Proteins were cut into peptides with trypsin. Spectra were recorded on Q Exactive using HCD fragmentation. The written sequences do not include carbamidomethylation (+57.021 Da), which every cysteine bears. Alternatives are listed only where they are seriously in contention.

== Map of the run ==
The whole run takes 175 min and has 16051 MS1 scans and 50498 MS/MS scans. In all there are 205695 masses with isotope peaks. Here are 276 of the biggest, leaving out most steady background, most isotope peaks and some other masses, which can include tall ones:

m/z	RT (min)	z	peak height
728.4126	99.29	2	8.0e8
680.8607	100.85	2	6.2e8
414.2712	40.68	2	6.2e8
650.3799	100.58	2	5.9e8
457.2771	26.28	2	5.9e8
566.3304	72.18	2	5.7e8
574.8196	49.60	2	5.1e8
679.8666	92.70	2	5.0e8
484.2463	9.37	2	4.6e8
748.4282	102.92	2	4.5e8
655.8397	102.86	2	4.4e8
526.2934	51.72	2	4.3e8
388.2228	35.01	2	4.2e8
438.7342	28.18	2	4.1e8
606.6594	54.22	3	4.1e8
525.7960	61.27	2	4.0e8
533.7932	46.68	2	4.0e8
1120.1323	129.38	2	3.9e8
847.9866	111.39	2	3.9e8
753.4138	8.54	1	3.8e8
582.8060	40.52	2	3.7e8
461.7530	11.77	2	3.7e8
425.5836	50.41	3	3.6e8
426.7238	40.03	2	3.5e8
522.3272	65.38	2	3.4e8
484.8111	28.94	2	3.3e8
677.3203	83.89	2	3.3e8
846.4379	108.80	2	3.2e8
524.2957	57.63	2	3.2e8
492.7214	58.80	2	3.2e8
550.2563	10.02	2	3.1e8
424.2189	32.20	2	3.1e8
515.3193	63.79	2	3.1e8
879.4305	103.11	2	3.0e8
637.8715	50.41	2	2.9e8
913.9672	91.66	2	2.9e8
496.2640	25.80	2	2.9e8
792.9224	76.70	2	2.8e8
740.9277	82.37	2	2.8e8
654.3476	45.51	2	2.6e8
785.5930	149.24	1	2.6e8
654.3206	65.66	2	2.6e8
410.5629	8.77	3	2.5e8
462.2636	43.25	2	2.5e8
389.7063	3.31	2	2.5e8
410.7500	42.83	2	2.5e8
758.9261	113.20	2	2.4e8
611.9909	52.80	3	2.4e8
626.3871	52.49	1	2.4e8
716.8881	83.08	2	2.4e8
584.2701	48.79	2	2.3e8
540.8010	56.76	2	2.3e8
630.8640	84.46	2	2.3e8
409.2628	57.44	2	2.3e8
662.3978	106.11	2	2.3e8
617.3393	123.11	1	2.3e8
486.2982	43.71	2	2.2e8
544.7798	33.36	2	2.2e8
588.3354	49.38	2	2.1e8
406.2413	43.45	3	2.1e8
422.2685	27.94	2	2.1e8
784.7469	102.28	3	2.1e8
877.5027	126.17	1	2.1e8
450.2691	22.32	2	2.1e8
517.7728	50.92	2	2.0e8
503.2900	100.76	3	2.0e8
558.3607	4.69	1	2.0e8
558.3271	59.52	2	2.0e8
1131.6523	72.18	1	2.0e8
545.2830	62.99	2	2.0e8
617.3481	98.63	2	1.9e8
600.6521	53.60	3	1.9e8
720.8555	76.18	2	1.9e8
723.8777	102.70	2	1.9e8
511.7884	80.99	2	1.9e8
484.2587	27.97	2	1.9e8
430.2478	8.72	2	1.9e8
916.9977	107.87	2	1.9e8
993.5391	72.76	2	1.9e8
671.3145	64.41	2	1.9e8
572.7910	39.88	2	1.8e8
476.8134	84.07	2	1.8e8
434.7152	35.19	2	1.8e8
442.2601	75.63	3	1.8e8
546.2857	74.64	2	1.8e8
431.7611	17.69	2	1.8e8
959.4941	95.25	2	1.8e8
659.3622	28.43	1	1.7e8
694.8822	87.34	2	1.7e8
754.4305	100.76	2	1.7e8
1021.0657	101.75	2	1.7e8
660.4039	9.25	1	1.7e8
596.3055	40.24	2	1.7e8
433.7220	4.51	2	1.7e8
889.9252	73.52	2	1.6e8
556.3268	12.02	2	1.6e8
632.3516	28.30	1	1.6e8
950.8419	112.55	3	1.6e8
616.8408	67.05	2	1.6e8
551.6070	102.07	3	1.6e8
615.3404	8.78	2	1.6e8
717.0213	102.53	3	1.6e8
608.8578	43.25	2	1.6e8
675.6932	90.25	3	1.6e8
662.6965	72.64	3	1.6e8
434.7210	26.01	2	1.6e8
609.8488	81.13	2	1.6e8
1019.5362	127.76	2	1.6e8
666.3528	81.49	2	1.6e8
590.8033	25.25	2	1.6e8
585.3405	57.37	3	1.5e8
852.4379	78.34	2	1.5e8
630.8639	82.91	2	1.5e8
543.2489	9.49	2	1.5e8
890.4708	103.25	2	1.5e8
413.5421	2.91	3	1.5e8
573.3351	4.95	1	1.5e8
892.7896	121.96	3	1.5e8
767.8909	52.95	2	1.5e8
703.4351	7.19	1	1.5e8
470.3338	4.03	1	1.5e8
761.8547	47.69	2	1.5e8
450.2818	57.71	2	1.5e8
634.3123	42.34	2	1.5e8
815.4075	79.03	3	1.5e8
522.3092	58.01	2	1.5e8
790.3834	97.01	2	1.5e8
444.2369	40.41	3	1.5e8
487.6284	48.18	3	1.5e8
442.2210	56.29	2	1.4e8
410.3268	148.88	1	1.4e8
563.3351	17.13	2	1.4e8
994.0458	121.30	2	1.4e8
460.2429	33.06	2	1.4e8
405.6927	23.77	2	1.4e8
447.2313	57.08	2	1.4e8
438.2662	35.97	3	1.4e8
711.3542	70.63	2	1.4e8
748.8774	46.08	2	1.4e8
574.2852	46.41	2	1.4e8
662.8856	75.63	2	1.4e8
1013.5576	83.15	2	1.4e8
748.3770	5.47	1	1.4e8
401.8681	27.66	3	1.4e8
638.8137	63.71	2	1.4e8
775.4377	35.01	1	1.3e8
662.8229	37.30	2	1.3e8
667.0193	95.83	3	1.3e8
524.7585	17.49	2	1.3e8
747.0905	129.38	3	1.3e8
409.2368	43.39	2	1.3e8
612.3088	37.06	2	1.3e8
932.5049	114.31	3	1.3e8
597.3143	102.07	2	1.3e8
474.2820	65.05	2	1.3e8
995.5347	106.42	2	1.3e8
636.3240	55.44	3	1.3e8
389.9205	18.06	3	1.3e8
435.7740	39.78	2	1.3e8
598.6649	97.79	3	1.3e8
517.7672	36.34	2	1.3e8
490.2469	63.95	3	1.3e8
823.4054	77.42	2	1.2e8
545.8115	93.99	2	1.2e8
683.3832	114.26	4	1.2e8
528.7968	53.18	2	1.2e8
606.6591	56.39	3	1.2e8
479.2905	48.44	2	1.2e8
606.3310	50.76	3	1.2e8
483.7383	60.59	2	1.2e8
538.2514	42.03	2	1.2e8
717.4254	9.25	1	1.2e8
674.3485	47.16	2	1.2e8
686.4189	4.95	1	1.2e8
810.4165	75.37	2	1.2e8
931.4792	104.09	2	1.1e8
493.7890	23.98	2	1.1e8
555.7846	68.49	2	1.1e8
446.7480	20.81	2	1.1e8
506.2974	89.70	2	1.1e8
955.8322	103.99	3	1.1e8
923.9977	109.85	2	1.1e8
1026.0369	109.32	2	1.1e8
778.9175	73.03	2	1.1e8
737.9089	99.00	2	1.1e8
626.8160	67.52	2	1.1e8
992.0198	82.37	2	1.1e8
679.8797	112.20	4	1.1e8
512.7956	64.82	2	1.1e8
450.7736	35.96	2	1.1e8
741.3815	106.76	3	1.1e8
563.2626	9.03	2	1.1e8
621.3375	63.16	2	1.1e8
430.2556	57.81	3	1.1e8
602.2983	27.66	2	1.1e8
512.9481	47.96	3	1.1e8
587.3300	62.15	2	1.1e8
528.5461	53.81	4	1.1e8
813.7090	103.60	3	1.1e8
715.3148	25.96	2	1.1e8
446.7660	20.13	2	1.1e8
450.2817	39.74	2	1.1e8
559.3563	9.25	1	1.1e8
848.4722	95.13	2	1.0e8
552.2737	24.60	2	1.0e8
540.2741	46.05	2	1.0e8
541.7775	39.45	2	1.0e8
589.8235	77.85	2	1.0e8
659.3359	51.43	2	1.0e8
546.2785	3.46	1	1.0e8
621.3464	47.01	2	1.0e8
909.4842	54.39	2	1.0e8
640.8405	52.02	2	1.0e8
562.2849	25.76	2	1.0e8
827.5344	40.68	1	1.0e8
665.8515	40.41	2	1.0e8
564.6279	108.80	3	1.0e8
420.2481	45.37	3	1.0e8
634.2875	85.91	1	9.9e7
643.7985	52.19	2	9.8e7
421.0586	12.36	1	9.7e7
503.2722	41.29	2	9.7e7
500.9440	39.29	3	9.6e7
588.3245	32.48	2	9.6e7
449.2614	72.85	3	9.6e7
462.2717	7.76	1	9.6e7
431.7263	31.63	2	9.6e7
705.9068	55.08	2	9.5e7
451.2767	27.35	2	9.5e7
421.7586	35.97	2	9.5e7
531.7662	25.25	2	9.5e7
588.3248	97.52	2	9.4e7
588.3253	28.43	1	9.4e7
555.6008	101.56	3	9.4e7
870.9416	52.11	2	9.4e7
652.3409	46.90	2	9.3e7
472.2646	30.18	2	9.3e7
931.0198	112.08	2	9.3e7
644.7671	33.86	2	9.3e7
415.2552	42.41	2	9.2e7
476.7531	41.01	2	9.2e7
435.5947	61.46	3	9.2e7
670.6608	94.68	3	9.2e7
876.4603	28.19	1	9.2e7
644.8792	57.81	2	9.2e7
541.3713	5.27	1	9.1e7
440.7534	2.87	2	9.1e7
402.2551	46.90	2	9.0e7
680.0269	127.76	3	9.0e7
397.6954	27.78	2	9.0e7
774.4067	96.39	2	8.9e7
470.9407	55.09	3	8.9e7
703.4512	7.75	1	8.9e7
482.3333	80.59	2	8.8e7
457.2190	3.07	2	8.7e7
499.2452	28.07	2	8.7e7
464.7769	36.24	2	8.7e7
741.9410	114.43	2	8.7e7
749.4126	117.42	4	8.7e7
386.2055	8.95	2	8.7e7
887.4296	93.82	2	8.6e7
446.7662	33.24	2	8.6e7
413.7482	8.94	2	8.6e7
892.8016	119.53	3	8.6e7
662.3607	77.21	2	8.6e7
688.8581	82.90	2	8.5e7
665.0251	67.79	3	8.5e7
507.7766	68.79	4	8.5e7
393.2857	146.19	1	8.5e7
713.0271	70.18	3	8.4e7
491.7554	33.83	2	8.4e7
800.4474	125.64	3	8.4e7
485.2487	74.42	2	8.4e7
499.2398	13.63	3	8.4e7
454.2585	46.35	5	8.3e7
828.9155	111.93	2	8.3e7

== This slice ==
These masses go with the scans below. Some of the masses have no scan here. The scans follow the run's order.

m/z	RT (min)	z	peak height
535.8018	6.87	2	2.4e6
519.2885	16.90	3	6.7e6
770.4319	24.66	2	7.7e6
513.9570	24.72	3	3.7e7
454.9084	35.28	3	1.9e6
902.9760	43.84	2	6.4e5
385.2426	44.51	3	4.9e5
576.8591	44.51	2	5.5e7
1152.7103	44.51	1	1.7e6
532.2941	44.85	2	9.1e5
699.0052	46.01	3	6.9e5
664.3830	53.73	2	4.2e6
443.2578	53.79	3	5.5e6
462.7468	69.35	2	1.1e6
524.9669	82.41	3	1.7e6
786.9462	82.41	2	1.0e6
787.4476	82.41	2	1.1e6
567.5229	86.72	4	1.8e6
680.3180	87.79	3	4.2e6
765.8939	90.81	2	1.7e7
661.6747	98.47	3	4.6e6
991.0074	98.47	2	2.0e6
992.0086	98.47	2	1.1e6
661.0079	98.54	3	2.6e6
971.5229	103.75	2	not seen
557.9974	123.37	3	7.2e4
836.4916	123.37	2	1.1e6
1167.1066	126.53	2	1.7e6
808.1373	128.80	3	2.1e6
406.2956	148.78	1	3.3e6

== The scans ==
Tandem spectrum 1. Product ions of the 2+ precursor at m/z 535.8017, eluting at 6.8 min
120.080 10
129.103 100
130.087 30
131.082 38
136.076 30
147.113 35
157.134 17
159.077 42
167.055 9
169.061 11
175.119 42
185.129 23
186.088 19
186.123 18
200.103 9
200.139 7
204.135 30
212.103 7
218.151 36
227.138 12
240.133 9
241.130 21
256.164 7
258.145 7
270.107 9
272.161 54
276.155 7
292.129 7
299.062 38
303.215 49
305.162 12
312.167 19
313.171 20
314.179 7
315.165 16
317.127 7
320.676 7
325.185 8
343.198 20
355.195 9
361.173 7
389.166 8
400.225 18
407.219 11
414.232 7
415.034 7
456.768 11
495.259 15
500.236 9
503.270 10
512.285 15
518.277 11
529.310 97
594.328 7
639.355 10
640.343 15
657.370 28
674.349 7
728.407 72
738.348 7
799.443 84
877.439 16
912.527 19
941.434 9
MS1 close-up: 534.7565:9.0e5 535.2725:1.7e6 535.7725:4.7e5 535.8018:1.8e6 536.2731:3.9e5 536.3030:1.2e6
What each peak is: no assignments
Rank 1: none found

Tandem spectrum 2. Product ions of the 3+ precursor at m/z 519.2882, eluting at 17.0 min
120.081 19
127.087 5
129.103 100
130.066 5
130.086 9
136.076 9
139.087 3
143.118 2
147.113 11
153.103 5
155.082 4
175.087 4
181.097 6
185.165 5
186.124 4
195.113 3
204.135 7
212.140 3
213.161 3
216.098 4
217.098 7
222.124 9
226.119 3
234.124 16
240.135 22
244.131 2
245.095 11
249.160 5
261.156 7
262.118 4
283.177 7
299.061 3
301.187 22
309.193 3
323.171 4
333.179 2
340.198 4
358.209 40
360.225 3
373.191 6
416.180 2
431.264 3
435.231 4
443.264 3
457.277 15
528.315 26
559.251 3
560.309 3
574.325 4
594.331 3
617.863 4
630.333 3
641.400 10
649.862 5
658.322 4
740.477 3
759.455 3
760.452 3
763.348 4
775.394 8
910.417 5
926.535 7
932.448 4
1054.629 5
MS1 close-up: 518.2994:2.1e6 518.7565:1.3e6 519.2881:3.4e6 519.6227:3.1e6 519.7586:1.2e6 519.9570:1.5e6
What each peak is: no assignments
Rank 1: unknown

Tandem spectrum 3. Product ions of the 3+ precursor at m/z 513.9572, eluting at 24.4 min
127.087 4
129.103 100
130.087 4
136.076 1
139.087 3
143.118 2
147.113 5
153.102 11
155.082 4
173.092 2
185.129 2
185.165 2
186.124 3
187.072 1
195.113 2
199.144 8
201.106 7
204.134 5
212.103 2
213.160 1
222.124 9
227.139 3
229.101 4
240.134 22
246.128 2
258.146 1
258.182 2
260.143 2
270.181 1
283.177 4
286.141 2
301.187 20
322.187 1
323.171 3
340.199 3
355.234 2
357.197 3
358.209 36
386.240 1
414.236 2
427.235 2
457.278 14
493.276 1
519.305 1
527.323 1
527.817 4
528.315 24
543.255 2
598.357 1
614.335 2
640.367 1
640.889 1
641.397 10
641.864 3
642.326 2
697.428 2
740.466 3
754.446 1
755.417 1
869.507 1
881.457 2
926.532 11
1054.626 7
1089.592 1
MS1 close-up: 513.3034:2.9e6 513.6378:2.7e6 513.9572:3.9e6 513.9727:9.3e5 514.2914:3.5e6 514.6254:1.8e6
What each peak is: no assignments
Rank 1: unidentified

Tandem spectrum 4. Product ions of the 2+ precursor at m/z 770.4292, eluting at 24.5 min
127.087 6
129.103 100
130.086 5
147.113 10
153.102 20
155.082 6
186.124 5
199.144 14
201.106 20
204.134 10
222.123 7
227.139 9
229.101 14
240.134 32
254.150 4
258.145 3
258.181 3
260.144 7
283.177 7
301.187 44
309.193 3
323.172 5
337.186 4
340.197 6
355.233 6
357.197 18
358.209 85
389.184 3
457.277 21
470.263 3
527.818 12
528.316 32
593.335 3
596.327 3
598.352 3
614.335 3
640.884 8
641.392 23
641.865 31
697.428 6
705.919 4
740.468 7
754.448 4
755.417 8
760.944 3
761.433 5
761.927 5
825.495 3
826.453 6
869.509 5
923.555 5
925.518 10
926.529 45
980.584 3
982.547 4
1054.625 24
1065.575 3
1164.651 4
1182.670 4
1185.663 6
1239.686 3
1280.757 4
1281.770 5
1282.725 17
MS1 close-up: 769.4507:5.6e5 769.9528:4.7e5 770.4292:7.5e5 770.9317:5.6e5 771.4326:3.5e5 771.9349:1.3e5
What each peak is: no assignments
Rank 1: no reliable match

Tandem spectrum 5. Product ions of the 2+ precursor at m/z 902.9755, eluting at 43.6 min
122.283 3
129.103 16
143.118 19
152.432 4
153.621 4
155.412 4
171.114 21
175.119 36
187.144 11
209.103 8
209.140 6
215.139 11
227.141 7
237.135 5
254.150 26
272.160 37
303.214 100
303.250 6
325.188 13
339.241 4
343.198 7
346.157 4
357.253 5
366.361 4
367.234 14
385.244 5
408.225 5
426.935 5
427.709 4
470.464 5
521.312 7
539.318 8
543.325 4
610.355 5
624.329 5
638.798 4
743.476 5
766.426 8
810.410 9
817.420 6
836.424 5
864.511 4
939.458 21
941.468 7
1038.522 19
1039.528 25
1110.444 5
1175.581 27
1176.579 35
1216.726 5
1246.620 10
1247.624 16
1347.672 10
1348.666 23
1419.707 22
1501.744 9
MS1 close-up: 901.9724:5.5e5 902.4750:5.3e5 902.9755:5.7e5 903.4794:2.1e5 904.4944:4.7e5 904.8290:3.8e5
What each peak is:
143.118,a2
171.114,b2
175.119,y1
209.140,int. HV-CO
237.135,int. HV
254.150,b3-H2O
272.160,b3
303.214,y2
357.253,a4
367.234,b4-H2O
385.244,b4
539.318,b6-H2O
610.355,b7-H2O
817.420,y14^2
864.511,b9
1039.528,y8
1176.579,y9
1247.624,y10
1348.666,y11
1419.707,y12
1501.744,b14
Rank 1: GITIATAHVEYETDKR isolated at M+1, probable, 90%

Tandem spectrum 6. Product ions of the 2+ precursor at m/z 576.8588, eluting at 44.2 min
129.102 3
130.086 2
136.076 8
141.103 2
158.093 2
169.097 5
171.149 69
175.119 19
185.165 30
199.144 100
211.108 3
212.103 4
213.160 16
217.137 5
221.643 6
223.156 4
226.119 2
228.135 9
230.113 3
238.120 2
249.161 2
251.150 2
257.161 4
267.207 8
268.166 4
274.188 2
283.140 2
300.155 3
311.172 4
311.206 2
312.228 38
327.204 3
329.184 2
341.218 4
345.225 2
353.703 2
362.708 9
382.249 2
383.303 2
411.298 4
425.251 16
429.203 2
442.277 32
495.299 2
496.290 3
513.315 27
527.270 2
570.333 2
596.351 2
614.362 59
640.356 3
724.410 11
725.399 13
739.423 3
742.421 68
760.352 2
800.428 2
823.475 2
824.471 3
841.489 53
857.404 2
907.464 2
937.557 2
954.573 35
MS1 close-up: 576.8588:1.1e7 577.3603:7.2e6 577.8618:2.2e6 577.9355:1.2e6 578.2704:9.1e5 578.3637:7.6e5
What each peak is:
141.103,int. AP-CO
158.093,y1-NH3
169.097,int. AP
171.149,a2
175.119,y1
185.165,int. VI-CO
199.144,b2
212.103,int. QT-H2O
213.160,int. VI
228.135,int. VQ
230.113,int. QT
257.161,y5^2
268.166,int. PAV
274.188,y2
311.172,int. VQT-H2O
312.228,b3
329.184,int. VQT
341.218,int. IVQ
345.225,y3
362.708,y7-H2O^2
383.303,a4
411.298,b4
425.251,y4-NH3
442.277,y4
496.290,y5-NH3
513.315,y5
596.351,y6-H2O
614.362,y6
724.410,y7-H2O
725.399,y7-NH3
742.421,y7
823.475,y8-H2O
824.471,y8-NH3
841.489,y8
954.573,y9
Rank 1: VVIVQTAPAVR, secure, 99%

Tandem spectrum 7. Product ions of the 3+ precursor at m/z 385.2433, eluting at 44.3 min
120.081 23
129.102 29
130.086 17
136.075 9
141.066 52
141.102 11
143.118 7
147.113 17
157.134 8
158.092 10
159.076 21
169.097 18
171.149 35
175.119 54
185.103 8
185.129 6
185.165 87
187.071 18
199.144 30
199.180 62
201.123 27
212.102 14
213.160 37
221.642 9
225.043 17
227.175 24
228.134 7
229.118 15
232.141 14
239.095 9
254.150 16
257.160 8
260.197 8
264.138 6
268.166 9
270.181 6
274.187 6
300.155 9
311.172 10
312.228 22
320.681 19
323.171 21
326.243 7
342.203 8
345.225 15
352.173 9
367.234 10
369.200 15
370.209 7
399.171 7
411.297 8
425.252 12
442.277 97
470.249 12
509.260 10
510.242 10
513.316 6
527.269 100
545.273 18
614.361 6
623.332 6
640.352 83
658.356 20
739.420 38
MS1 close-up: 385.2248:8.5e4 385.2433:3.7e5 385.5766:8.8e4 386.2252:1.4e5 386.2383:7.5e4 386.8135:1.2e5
What each peak is:
158.092,y1-NH3
171.149,a2
175.119,y1
199.144,b2
221.642,y4^2
257.160,y5^2
268.166,int. PAV
274.187,y2
312.228,b3
345.225,y3
411.297,b4
425.252,y4-NH3
442.277,y4
513.316,y5
614.361,y6
Rank 1: VVIVQTAPAVR isolated at M+1, secure, 99%

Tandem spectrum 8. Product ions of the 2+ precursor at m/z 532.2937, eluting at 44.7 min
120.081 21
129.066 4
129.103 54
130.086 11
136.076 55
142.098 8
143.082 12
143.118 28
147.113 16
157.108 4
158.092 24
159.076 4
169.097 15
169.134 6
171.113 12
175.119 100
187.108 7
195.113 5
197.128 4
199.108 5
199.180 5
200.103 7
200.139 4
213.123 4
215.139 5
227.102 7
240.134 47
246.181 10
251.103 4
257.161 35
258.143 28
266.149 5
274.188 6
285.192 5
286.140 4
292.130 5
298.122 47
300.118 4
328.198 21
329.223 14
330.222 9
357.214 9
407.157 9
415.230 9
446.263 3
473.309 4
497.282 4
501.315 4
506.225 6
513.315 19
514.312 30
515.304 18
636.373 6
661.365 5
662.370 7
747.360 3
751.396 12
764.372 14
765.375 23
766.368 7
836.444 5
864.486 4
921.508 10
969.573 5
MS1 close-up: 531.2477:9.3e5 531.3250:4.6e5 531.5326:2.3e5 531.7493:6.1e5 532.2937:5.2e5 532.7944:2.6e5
What each peak is:
129.103,y1-H2O
130.086,y1-NH3
136.076,Imm-Y
143.082,b2
147.113,y1
200.103,b3
246.181,y2
473.309,y4
636.373,y5
751.396,y6
864.486,y7
921.508,y8
Rank 1: AAGIDYQVVK, secure, 99%

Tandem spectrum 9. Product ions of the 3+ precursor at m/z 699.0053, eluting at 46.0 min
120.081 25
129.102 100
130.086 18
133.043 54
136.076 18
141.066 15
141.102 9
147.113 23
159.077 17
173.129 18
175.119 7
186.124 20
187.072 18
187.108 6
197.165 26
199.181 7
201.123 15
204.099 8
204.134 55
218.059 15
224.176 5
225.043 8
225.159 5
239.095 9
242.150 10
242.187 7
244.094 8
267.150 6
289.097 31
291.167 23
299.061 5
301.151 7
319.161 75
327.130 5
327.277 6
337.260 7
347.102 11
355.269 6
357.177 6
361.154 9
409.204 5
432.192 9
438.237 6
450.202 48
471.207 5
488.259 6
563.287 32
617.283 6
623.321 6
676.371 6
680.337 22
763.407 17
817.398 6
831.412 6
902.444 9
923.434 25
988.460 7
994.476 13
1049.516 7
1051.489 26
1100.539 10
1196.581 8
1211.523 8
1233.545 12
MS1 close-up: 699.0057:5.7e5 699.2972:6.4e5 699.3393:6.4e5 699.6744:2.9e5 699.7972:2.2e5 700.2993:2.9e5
What each peak is:
120.081,Imm-F
129.102,y1-H2O
130.086,y1-NH3
136.076,Imm-Y
147.113,y1
186.124,y2-H2O
187.108,y2-NH3
204.134,y2
224.176,b2-H2O
225.159,b2-NH3
242.187,b2
291.167,y3
327.277,a3
337.260,b3-H2O
355.269,b3
357.177,int. IQD
409.204,y9^2
438.237,y4
623.321,y7
680.337,y8
817.398,y9
988.460,y11
1233.545,y14
Rank 1: KIIQDTYGGMGNHGGGAFSGK, secure, 99%

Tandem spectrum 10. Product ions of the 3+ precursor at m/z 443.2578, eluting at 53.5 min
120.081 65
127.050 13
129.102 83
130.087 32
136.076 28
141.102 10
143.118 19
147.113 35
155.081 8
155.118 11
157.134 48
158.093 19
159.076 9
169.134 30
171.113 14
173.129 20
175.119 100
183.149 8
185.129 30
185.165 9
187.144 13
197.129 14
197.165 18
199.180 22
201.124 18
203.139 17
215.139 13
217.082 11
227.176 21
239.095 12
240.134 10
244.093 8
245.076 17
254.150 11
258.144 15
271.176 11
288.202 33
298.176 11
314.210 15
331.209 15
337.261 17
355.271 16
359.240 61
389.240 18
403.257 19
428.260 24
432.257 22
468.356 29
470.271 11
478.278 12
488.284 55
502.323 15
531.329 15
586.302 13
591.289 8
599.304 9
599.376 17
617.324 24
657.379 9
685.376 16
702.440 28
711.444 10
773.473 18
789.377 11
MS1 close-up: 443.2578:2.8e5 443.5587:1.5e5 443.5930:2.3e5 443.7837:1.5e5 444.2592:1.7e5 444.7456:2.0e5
What each peak is: no assignments
Rank 1: no peptide assigned

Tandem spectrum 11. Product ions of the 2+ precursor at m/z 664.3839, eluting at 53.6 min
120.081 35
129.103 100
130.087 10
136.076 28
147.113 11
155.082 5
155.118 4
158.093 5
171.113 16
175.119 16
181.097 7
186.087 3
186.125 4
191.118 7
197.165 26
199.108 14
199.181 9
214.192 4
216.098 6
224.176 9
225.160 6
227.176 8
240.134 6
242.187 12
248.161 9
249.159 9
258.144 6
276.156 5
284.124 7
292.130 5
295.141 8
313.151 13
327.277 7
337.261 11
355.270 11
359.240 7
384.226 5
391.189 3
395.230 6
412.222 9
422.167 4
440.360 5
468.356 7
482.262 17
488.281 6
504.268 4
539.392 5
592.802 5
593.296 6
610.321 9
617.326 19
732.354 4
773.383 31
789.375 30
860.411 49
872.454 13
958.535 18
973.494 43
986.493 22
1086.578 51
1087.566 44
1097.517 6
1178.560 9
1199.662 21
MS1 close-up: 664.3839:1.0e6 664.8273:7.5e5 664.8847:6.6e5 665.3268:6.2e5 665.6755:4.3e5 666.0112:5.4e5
What each peak is: no assignments
Rank 1: no confident match

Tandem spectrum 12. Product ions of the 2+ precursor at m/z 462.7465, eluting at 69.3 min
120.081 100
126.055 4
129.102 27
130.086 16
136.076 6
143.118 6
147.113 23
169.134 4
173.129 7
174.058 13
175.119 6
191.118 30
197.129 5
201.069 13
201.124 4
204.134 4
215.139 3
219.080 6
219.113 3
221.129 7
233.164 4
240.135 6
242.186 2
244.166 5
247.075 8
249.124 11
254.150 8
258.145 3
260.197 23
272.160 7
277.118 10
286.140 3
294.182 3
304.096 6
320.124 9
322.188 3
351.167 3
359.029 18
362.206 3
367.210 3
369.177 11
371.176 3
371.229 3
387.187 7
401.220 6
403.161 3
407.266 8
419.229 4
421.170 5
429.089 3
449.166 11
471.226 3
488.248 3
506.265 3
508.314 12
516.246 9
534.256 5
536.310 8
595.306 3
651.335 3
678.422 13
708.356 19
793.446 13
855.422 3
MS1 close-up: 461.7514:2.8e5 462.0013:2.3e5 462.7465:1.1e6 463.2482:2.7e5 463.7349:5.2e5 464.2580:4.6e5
What each peak is:
120.081,Imm-F
129.102,y1-H2O
130.086,y1-NH3
147.113,y1
219.080,a2
242.186,y2-H2O
247.075,b2
254.150,int. GIT-H2O
260.197,y2
272.160,int. GIT
286.140,int. DGI
304.096,b3
362.206,int. ITF
387.187,int. DGIT
407.266,y3
419.229,int. GITF
508.314,y4
678.422,y6
793.446,y7
Rank 1: MDGITFIK, secure, 99%

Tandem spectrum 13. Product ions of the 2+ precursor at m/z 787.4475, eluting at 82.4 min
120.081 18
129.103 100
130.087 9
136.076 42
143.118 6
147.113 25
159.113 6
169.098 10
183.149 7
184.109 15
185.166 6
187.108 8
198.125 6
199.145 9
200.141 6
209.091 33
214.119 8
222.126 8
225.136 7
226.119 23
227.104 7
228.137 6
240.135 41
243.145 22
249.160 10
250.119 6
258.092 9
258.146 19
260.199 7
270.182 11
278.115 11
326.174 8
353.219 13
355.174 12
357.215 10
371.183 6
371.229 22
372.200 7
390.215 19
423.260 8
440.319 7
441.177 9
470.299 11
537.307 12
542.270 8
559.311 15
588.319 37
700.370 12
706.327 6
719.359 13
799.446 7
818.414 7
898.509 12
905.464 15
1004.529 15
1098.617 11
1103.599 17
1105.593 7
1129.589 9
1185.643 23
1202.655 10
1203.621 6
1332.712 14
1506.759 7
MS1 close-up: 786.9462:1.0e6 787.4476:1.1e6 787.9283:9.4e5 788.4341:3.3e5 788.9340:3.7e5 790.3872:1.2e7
What each peak is:
129.103,y1-H2O
130.087,y1-NH3
147.113,y1
200.141,y2-H2O
240.135,b2-H2O
258.146,b2
353.219,b3-H2O
371.229,b3
470.299,b4
588.319,y5
719.359,y6
905.464,y8
1004.529,y9
1103.599,y10
1185.643,y11-NH3
Rank 1: EKLVVVSVMPCLAK isolated at M+1, secure, 99%

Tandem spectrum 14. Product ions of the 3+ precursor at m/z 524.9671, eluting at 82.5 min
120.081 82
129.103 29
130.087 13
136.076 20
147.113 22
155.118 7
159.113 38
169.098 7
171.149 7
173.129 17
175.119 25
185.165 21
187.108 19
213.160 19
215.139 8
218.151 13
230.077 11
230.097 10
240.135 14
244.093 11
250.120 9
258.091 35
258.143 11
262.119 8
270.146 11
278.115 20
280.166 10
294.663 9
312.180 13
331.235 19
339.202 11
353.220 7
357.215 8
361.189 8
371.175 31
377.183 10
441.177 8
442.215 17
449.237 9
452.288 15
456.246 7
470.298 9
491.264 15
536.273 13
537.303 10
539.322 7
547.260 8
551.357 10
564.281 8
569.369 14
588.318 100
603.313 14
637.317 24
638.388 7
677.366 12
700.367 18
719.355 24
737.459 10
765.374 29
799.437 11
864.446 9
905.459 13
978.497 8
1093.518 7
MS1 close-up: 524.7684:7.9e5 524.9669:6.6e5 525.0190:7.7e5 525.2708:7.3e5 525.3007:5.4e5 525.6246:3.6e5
What each peak is:
129.103,y1-H2O
130.087,y1-NH3
147.113,y1
218.151,y2
240.135,b2-H2O
258.143,b2
294.663,y5^2
331.235,y3
353.220,b3-H2O
371.175,int. PCL
442.215,int. PCLA
452.288,b4-H2O
470.298,b4
491.264,y4
551.357,b5-H2O
569.369,b5
588.318,y5
719.355,y6
737.459,b7-H2O
905.459,y8
Rank 1: EKLVVVSVMPCLAK, secure, 99%
Likely co-fragmented peptide: VLENFISSLDNVQTSHHR (4+), giving y1 175.119, b2 213.160, y2 312.180, y3 449.237, b4 456.246, y4 536.273, b5 603.313, y5 637.317, y6 765.374, y7 864.446, y9 1093.518

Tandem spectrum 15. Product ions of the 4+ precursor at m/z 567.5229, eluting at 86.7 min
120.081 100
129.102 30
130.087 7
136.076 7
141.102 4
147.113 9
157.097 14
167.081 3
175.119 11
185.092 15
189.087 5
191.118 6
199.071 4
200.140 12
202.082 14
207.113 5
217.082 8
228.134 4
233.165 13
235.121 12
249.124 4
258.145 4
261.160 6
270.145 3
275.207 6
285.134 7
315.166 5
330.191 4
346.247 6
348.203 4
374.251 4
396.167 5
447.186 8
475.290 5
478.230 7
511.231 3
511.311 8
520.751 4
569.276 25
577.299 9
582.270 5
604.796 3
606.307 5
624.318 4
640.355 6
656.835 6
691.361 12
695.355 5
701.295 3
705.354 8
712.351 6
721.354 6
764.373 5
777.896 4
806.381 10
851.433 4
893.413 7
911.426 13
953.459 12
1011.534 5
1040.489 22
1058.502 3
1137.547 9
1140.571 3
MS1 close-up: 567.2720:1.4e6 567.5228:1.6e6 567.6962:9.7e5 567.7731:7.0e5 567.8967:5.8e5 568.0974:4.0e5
What each peak is:
120.081,Imm-F
129.102,y1-H2O
130.087,y1-NH3
147.113,y1
157.097,int. PS-CO
167.081,int. PS-H2O
185.092,int. PS
189.087,int. SE-CO
199.071,int. SE-H2O
200.140,int. AK
217.082,int. SE
235.121,int. PH
275.207,y2
285.134,int. HF
330.191,b3-H2O
346.247,y3
348.203,b3
447.186,int. PSFD
475.290,y4
511.231,int. PHFE
520.751,y9^2
569.276,y10^2
582.270,int. PHFEA
604.796,y11^2
606.307,b5-H2O
624.318,b5
691.361,y6
695.355,b6
764.373,b7-H2O
806.381,y7
893.413,b8-H2O
911.426,b8
953.459,y8
1040.489,y9
1058.502,b9
1137.547,y10
Rank 1: LPHFEASEFAPSFDSEEAKK isolated at M+1, secure, 99%

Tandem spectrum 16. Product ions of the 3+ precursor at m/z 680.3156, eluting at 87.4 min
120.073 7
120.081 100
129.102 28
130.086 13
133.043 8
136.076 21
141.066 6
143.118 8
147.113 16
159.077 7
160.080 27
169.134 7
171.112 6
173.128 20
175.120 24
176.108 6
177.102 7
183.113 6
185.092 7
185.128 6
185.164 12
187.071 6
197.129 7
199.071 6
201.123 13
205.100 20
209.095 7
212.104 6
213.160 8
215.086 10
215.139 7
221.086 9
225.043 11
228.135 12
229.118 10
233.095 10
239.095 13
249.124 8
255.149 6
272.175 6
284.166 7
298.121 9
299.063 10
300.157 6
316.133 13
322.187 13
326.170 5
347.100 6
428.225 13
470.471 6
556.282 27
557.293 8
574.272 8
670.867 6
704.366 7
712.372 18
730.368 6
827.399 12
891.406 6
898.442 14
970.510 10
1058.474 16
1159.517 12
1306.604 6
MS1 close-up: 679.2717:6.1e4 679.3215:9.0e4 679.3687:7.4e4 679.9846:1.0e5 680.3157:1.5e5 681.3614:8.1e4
What each peak is:
120.081,Imm-F
129.102,y1-H2O
130.086,y1-NH3
133.043,Imm-C(cam)
147.113,y1
185.092,b2-CH4SO
228.135,int. VGA
347.100,int. CAD
428.225,y4
556.282,y6
712.372,y8
827.399,y9
898.442,y10
1058.474,y11
1159.517,y12
Rank 1: M(+15.99)TTVNGLFTCADGVGASGHK, secure, 99%

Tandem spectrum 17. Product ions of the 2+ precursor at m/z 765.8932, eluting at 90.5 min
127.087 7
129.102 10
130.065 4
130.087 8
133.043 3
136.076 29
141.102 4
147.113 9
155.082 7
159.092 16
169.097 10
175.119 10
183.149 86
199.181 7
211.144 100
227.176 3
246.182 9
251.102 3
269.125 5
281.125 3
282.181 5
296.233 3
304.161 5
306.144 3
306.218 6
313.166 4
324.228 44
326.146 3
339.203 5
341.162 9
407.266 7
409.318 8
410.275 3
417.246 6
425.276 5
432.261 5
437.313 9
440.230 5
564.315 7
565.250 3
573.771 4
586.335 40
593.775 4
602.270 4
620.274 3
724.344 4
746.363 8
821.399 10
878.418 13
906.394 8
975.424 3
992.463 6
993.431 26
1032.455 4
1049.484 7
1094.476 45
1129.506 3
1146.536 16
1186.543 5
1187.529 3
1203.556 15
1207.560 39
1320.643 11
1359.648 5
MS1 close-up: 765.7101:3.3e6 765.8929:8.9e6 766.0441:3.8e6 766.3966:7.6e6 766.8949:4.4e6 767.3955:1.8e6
What each peak is:
127.087,int. PG-CO
129.102,y1-H2O
130.087,y1-NH3
133.043,Imm-C(cam)
147.113,y1
155.082,int. PG
159.092,Imm-W
183.149,a2
199.181,int. IL-CO
211.144,b2
227.176,int. IL
246.182,y2
296.233,a3
306.218,b3-H2O
324.228,b3
341.162,int. PGW
409.318,a4
425.276,int. PILT
432.261,y3
437.313,b4
440.230,int. PGWV
586.335,y5
746.363,y6
906.394,y7
975.424,y8-H2O
993.431,y8
1094.476,y9
1207.560,y10
1320.643,y11
Rank 1: LPILTSCCPGWVK, secure, 99%

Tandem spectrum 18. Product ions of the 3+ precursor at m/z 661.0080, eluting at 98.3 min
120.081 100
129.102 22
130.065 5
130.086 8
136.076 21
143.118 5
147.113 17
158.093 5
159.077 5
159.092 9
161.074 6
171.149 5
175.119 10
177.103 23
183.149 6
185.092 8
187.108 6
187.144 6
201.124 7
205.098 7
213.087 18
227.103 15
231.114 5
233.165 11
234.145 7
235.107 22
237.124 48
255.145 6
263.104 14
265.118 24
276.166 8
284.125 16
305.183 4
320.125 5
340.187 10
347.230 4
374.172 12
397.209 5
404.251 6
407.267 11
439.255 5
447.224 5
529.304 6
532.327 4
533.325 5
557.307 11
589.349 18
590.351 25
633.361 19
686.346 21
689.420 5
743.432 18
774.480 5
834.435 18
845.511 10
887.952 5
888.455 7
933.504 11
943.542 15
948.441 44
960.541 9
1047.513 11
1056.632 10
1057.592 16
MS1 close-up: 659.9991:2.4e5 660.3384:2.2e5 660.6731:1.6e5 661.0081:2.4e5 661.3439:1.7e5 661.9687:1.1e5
What each peak is:
120.081,Imm-F
129.102,y1-H2O
130.086,y1-NH3
147.113,y1
374.172,int. PEF
407.267,y3
557.307,b5
633.361,y5
686.346,b6
834.435,y7
933.504,y8
948.441,b8
1047.513,b9
Rank 1: RGETIEFDVVSNPEFLK isolated at M+1, secure, 99%

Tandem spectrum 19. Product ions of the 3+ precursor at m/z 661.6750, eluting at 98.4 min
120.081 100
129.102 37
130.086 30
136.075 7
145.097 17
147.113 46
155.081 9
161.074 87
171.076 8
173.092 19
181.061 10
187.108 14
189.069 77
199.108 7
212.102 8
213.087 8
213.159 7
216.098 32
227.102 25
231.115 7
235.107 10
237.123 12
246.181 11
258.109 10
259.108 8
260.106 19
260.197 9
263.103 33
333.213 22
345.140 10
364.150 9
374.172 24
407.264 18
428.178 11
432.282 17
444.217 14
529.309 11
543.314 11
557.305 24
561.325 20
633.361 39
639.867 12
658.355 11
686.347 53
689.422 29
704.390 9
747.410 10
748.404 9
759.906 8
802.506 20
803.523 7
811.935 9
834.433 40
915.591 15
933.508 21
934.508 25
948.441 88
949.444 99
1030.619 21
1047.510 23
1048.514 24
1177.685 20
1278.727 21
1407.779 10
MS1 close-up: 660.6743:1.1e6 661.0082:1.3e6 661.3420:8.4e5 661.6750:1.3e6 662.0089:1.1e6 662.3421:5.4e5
What each peak is:
120.081,Imm-F
129.102,y1-H2O
130.086,y1-NH3
147.113,y1
260.197,y2
374.172,int. PEF
407.264,y3
428.178,int. SNPE
444.217,b4
529.309,a5
557.305,b5
633.361,y5
658.355,a6
686.347,b6
747.410,y6
834.433,y7
933.508,y8
934.508,y8 iso1
948.441,b8
949.444,b8 iso1
1047.510,b9
1048.514,b9 iso1
Rank 1: RGETIEFDVVSNPEFLK isolated at M+3, secure, 99%

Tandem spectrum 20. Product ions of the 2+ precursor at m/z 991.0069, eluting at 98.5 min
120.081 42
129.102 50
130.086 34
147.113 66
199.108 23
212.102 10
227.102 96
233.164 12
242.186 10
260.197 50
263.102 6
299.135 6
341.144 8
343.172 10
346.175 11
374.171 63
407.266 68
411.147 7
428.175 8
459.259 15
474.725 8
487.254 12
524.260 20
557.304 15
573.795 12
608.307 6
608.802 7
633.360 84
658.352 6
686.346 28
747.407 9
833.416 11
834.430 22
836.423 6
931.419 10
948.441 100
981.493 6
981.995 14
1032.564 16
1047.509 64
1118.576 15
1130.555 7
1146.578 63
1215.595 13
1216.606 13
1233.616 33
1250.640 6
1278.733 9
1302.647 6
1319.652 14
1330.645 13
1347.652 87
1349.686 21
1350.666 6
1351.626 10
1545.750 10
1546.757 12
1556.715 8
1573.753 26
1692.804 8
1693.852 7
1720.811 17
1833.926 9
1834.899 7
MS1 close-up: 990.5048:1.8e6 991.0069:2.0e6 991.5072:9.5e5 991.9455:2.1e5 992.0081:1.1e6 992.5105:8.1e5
What each peak is:
120.081,Imm-F
129.102,y1-H2O
130.086,y1-NH3
147.113,y1
199.108,int. PE-CO
212.102,int. NP
227.102,int. PE
242.186,y2-H2O
260.197,y2
263.102,int. FD
299.135,int. SNP
341.144,int. NPE
343.172,b3
374.171,int. PEF
407.266,y3
428.175,int. SNPE
474.725,b8^2
487.254,int. PEFL
524.260,b9^2
557.304,b5
573.795,b10^2
608.307,b11-H2O^2
633.360,y5
658.352,a6
686.346,b6
747.407,y6
833.416,b7
834.430,y7
931.419,b8-NH3
948.441,b8
981.493,parent-H2O^2
981.995,parent-NH3^2
1032.564,y9
1047.509,b9
1118.576,a10
1146.578,b10
1215.595,b11-H2O
1216.606,b11-H2O iso1
1233.616,b11
1319.652,a12
1347.652,b12
1545.750,a14
1546.757,a14 iso1
1556.715,b14-NH3
1573.753,b14
1720.811,b15
Rank 1: RGETIEFDVVSNPEFLK isolated at M+1, secure, 99%

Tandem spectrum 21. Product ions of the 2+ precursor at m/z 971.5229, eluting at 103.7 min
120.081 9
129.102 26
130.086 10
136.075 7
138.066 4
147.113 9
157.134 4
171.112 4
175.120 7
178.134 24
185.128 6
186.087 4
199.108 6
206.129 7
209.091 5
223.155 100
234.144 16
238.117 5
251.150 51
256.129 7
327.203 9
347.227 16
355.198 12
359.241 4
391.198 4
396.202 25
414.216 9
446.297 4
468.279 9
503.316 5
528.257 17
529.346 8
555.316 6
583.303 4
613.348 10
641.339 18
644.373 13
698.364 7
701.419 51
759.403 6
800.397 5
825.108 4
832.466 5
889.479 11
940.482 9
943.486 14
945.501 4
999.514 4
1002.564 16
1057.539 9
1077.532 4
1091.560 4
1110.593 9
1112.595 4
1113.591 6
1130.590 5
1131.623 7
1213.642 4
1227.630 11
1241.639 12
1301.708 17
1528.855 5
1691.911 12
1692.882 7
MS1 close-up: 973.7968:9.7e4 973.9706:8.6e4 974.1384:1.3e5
What each peak is:
129.102,y1-H2O
130.086,y1-NH3
136.075,Imm-Y
147.113,y1
171.112,int. IG
199.108,int. PT
223.155,a2
234.144,y2
238.117,int. PTG-H2O
251.150,b2
256.129,int. PTG
347.227,y3
355.198,int. PTGV
391.198,int. IYN
396.202,b3-H2O
414.216,b3
446.297,y4
468.279,int. PTGVL
503.316,y5
528.257,b4
555.316,int. PTGVLS
613.348,a5
641.339,b5
698.364,b6
701.419,y7
832.466,y8
889.479,y9
940.482,b8
1002.564,y10
1110.593,b10
1113.591,y11-H2O
1131.623,y11
1213.642,a11
1241.639,b11
1301.708,y13
1528.855,y15
1691.911,y16
Rank 1: HIYNIGLELGMPTGVLSK, secure, 99%

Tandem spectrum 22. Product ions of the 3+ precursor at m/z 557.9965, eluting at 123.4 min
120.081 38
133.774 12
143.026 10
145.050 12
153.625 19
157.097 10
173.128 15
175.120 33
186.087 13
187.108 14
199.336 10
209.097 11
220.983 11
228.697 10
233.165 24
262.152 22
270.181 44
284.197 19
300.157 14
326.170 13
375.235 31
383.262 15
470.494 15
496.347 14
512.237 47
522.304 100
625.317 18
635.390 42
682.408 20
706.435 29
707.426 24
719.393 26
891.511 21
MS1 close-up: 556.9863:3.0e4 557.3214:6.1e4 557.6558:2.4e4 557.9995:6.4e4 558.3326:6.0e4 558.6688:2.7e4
What each peak is:
120.081,Imm-F
157.097,b2
175.120,y1
186.087,int. GQ
262.152,y2
270.181,b3
284.197,int. GLI
300.157,int. LAD
375.235,y3
383.262,b4
496.347,b5
522.304,y4
635.390,y5
682.408,b7
706.435,y6
891.511,y8
Rank 1: VGLILADVGQALFLSR, secure, 99%

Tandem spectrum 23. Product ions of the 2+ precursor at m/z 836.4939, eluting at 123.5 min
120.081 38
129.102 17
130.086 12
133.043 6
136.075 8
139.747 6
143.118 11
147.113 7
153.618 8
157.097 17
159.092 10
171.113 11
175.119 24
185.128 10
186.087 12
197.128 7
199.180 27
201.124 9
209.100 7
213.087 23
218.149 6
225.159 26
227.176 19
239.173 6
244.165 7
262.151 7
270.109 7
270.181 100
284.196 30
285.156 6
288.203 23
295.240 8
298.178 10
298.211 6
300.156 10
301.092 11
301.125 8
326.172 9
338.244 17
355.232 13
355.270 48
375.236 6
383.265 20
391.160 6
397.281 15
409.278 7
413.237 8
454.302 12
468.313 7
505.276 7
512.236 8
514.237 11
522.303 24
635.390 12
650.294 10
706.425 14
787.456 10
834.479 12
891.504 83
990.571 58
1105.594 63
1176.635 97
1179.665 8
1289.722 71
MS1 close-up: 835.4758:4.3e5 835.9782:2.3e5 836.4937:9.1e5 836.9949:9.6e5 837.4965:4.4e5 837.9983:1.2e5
The same neutral mass as scan 22, in a different charge state and at about the same time. Shared peaks include that scan's b4, y1, y2, y3, y4, y5, y6 and y8.
What each peak is:
120.081,Imm-F
129.102,a2
143.118,int. GL-CO
157.097,b2
171.113,int. GL
175.119,y1
185.128,int. LA
186.087,int. GQ
199.180,int. LI-CO
201.124,int. LS
227.176,int. LI
262.151,y2
270.181,b3
284.196,int. GLI
285.156,int. VGQ
298.211,int. ILA
300.156,int. LAD
355.270,a4
375.236,y3
383.265,b4
397.281,int. GLIL
413.237,int. ILAD
505.276,y4-NH3
522.303,y4
635.390,y5
706.425,y6
834.479,y7
891.504,y8
990.571,y9
1105.594,y10
1176.635,y11
1289.722,y12
Rank 1: VGLILADVGQALFLSR, secure, 99%

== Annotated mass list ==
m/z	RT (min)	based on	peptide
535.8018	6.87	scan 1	not assigned
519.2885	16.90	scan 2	not assigned
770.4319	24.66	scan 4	not assigned
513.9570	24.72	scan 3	not assigned
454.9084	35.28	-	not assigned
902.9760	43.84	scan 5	GITIATAHVEYETDKR isolated at M+1
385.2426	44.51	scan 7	VVIVQTAPAVR isolated at M+1
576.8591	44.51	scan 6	VVIVQTAPAVR
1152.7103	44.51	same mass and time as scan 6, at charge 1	VVIVQTAPAVR
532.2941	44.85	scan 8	AAGIDYQVVK
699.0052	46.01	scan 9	KIIQDTYGGMGNHGGGAFSGK
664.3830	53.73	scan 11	not assigned
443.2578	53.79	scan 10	not assigned
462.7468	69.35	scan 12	MDGITFIK
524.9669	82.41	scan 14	EKLVVVSVMPCLAK
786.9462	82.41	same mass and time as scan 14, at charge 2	EKLVVVSVMPCLAK
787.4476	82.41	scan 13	EKLVVVSVMPCLAK isolated at M+1
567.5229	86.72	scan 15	LPHFEASEFAPSFDSEEAKK isolated at M+1
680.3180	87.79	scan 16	M(+15.99)TTVNGLFTCADGVGASGHK
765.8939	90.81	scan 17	LPILTSCCPGWVK
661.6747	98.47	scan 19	RGETIEFDVVSNPEFLK isolated at M+3
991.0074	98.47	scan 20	RGETIEFDVVSNPEFLK isolated at M+1
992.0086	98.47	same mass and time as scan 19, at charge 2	RGETIEFDVVSNPEFLK isolated at M+3
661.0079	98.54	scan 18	RGETIEFDVVSNPEFLK isolated at M+1
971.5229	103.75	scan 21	HIYNIGLELGMPTGVLSK
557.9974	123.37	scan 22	VGLILADVGQALFLSR
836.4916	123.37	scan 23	VGLILADVGQALFLSR
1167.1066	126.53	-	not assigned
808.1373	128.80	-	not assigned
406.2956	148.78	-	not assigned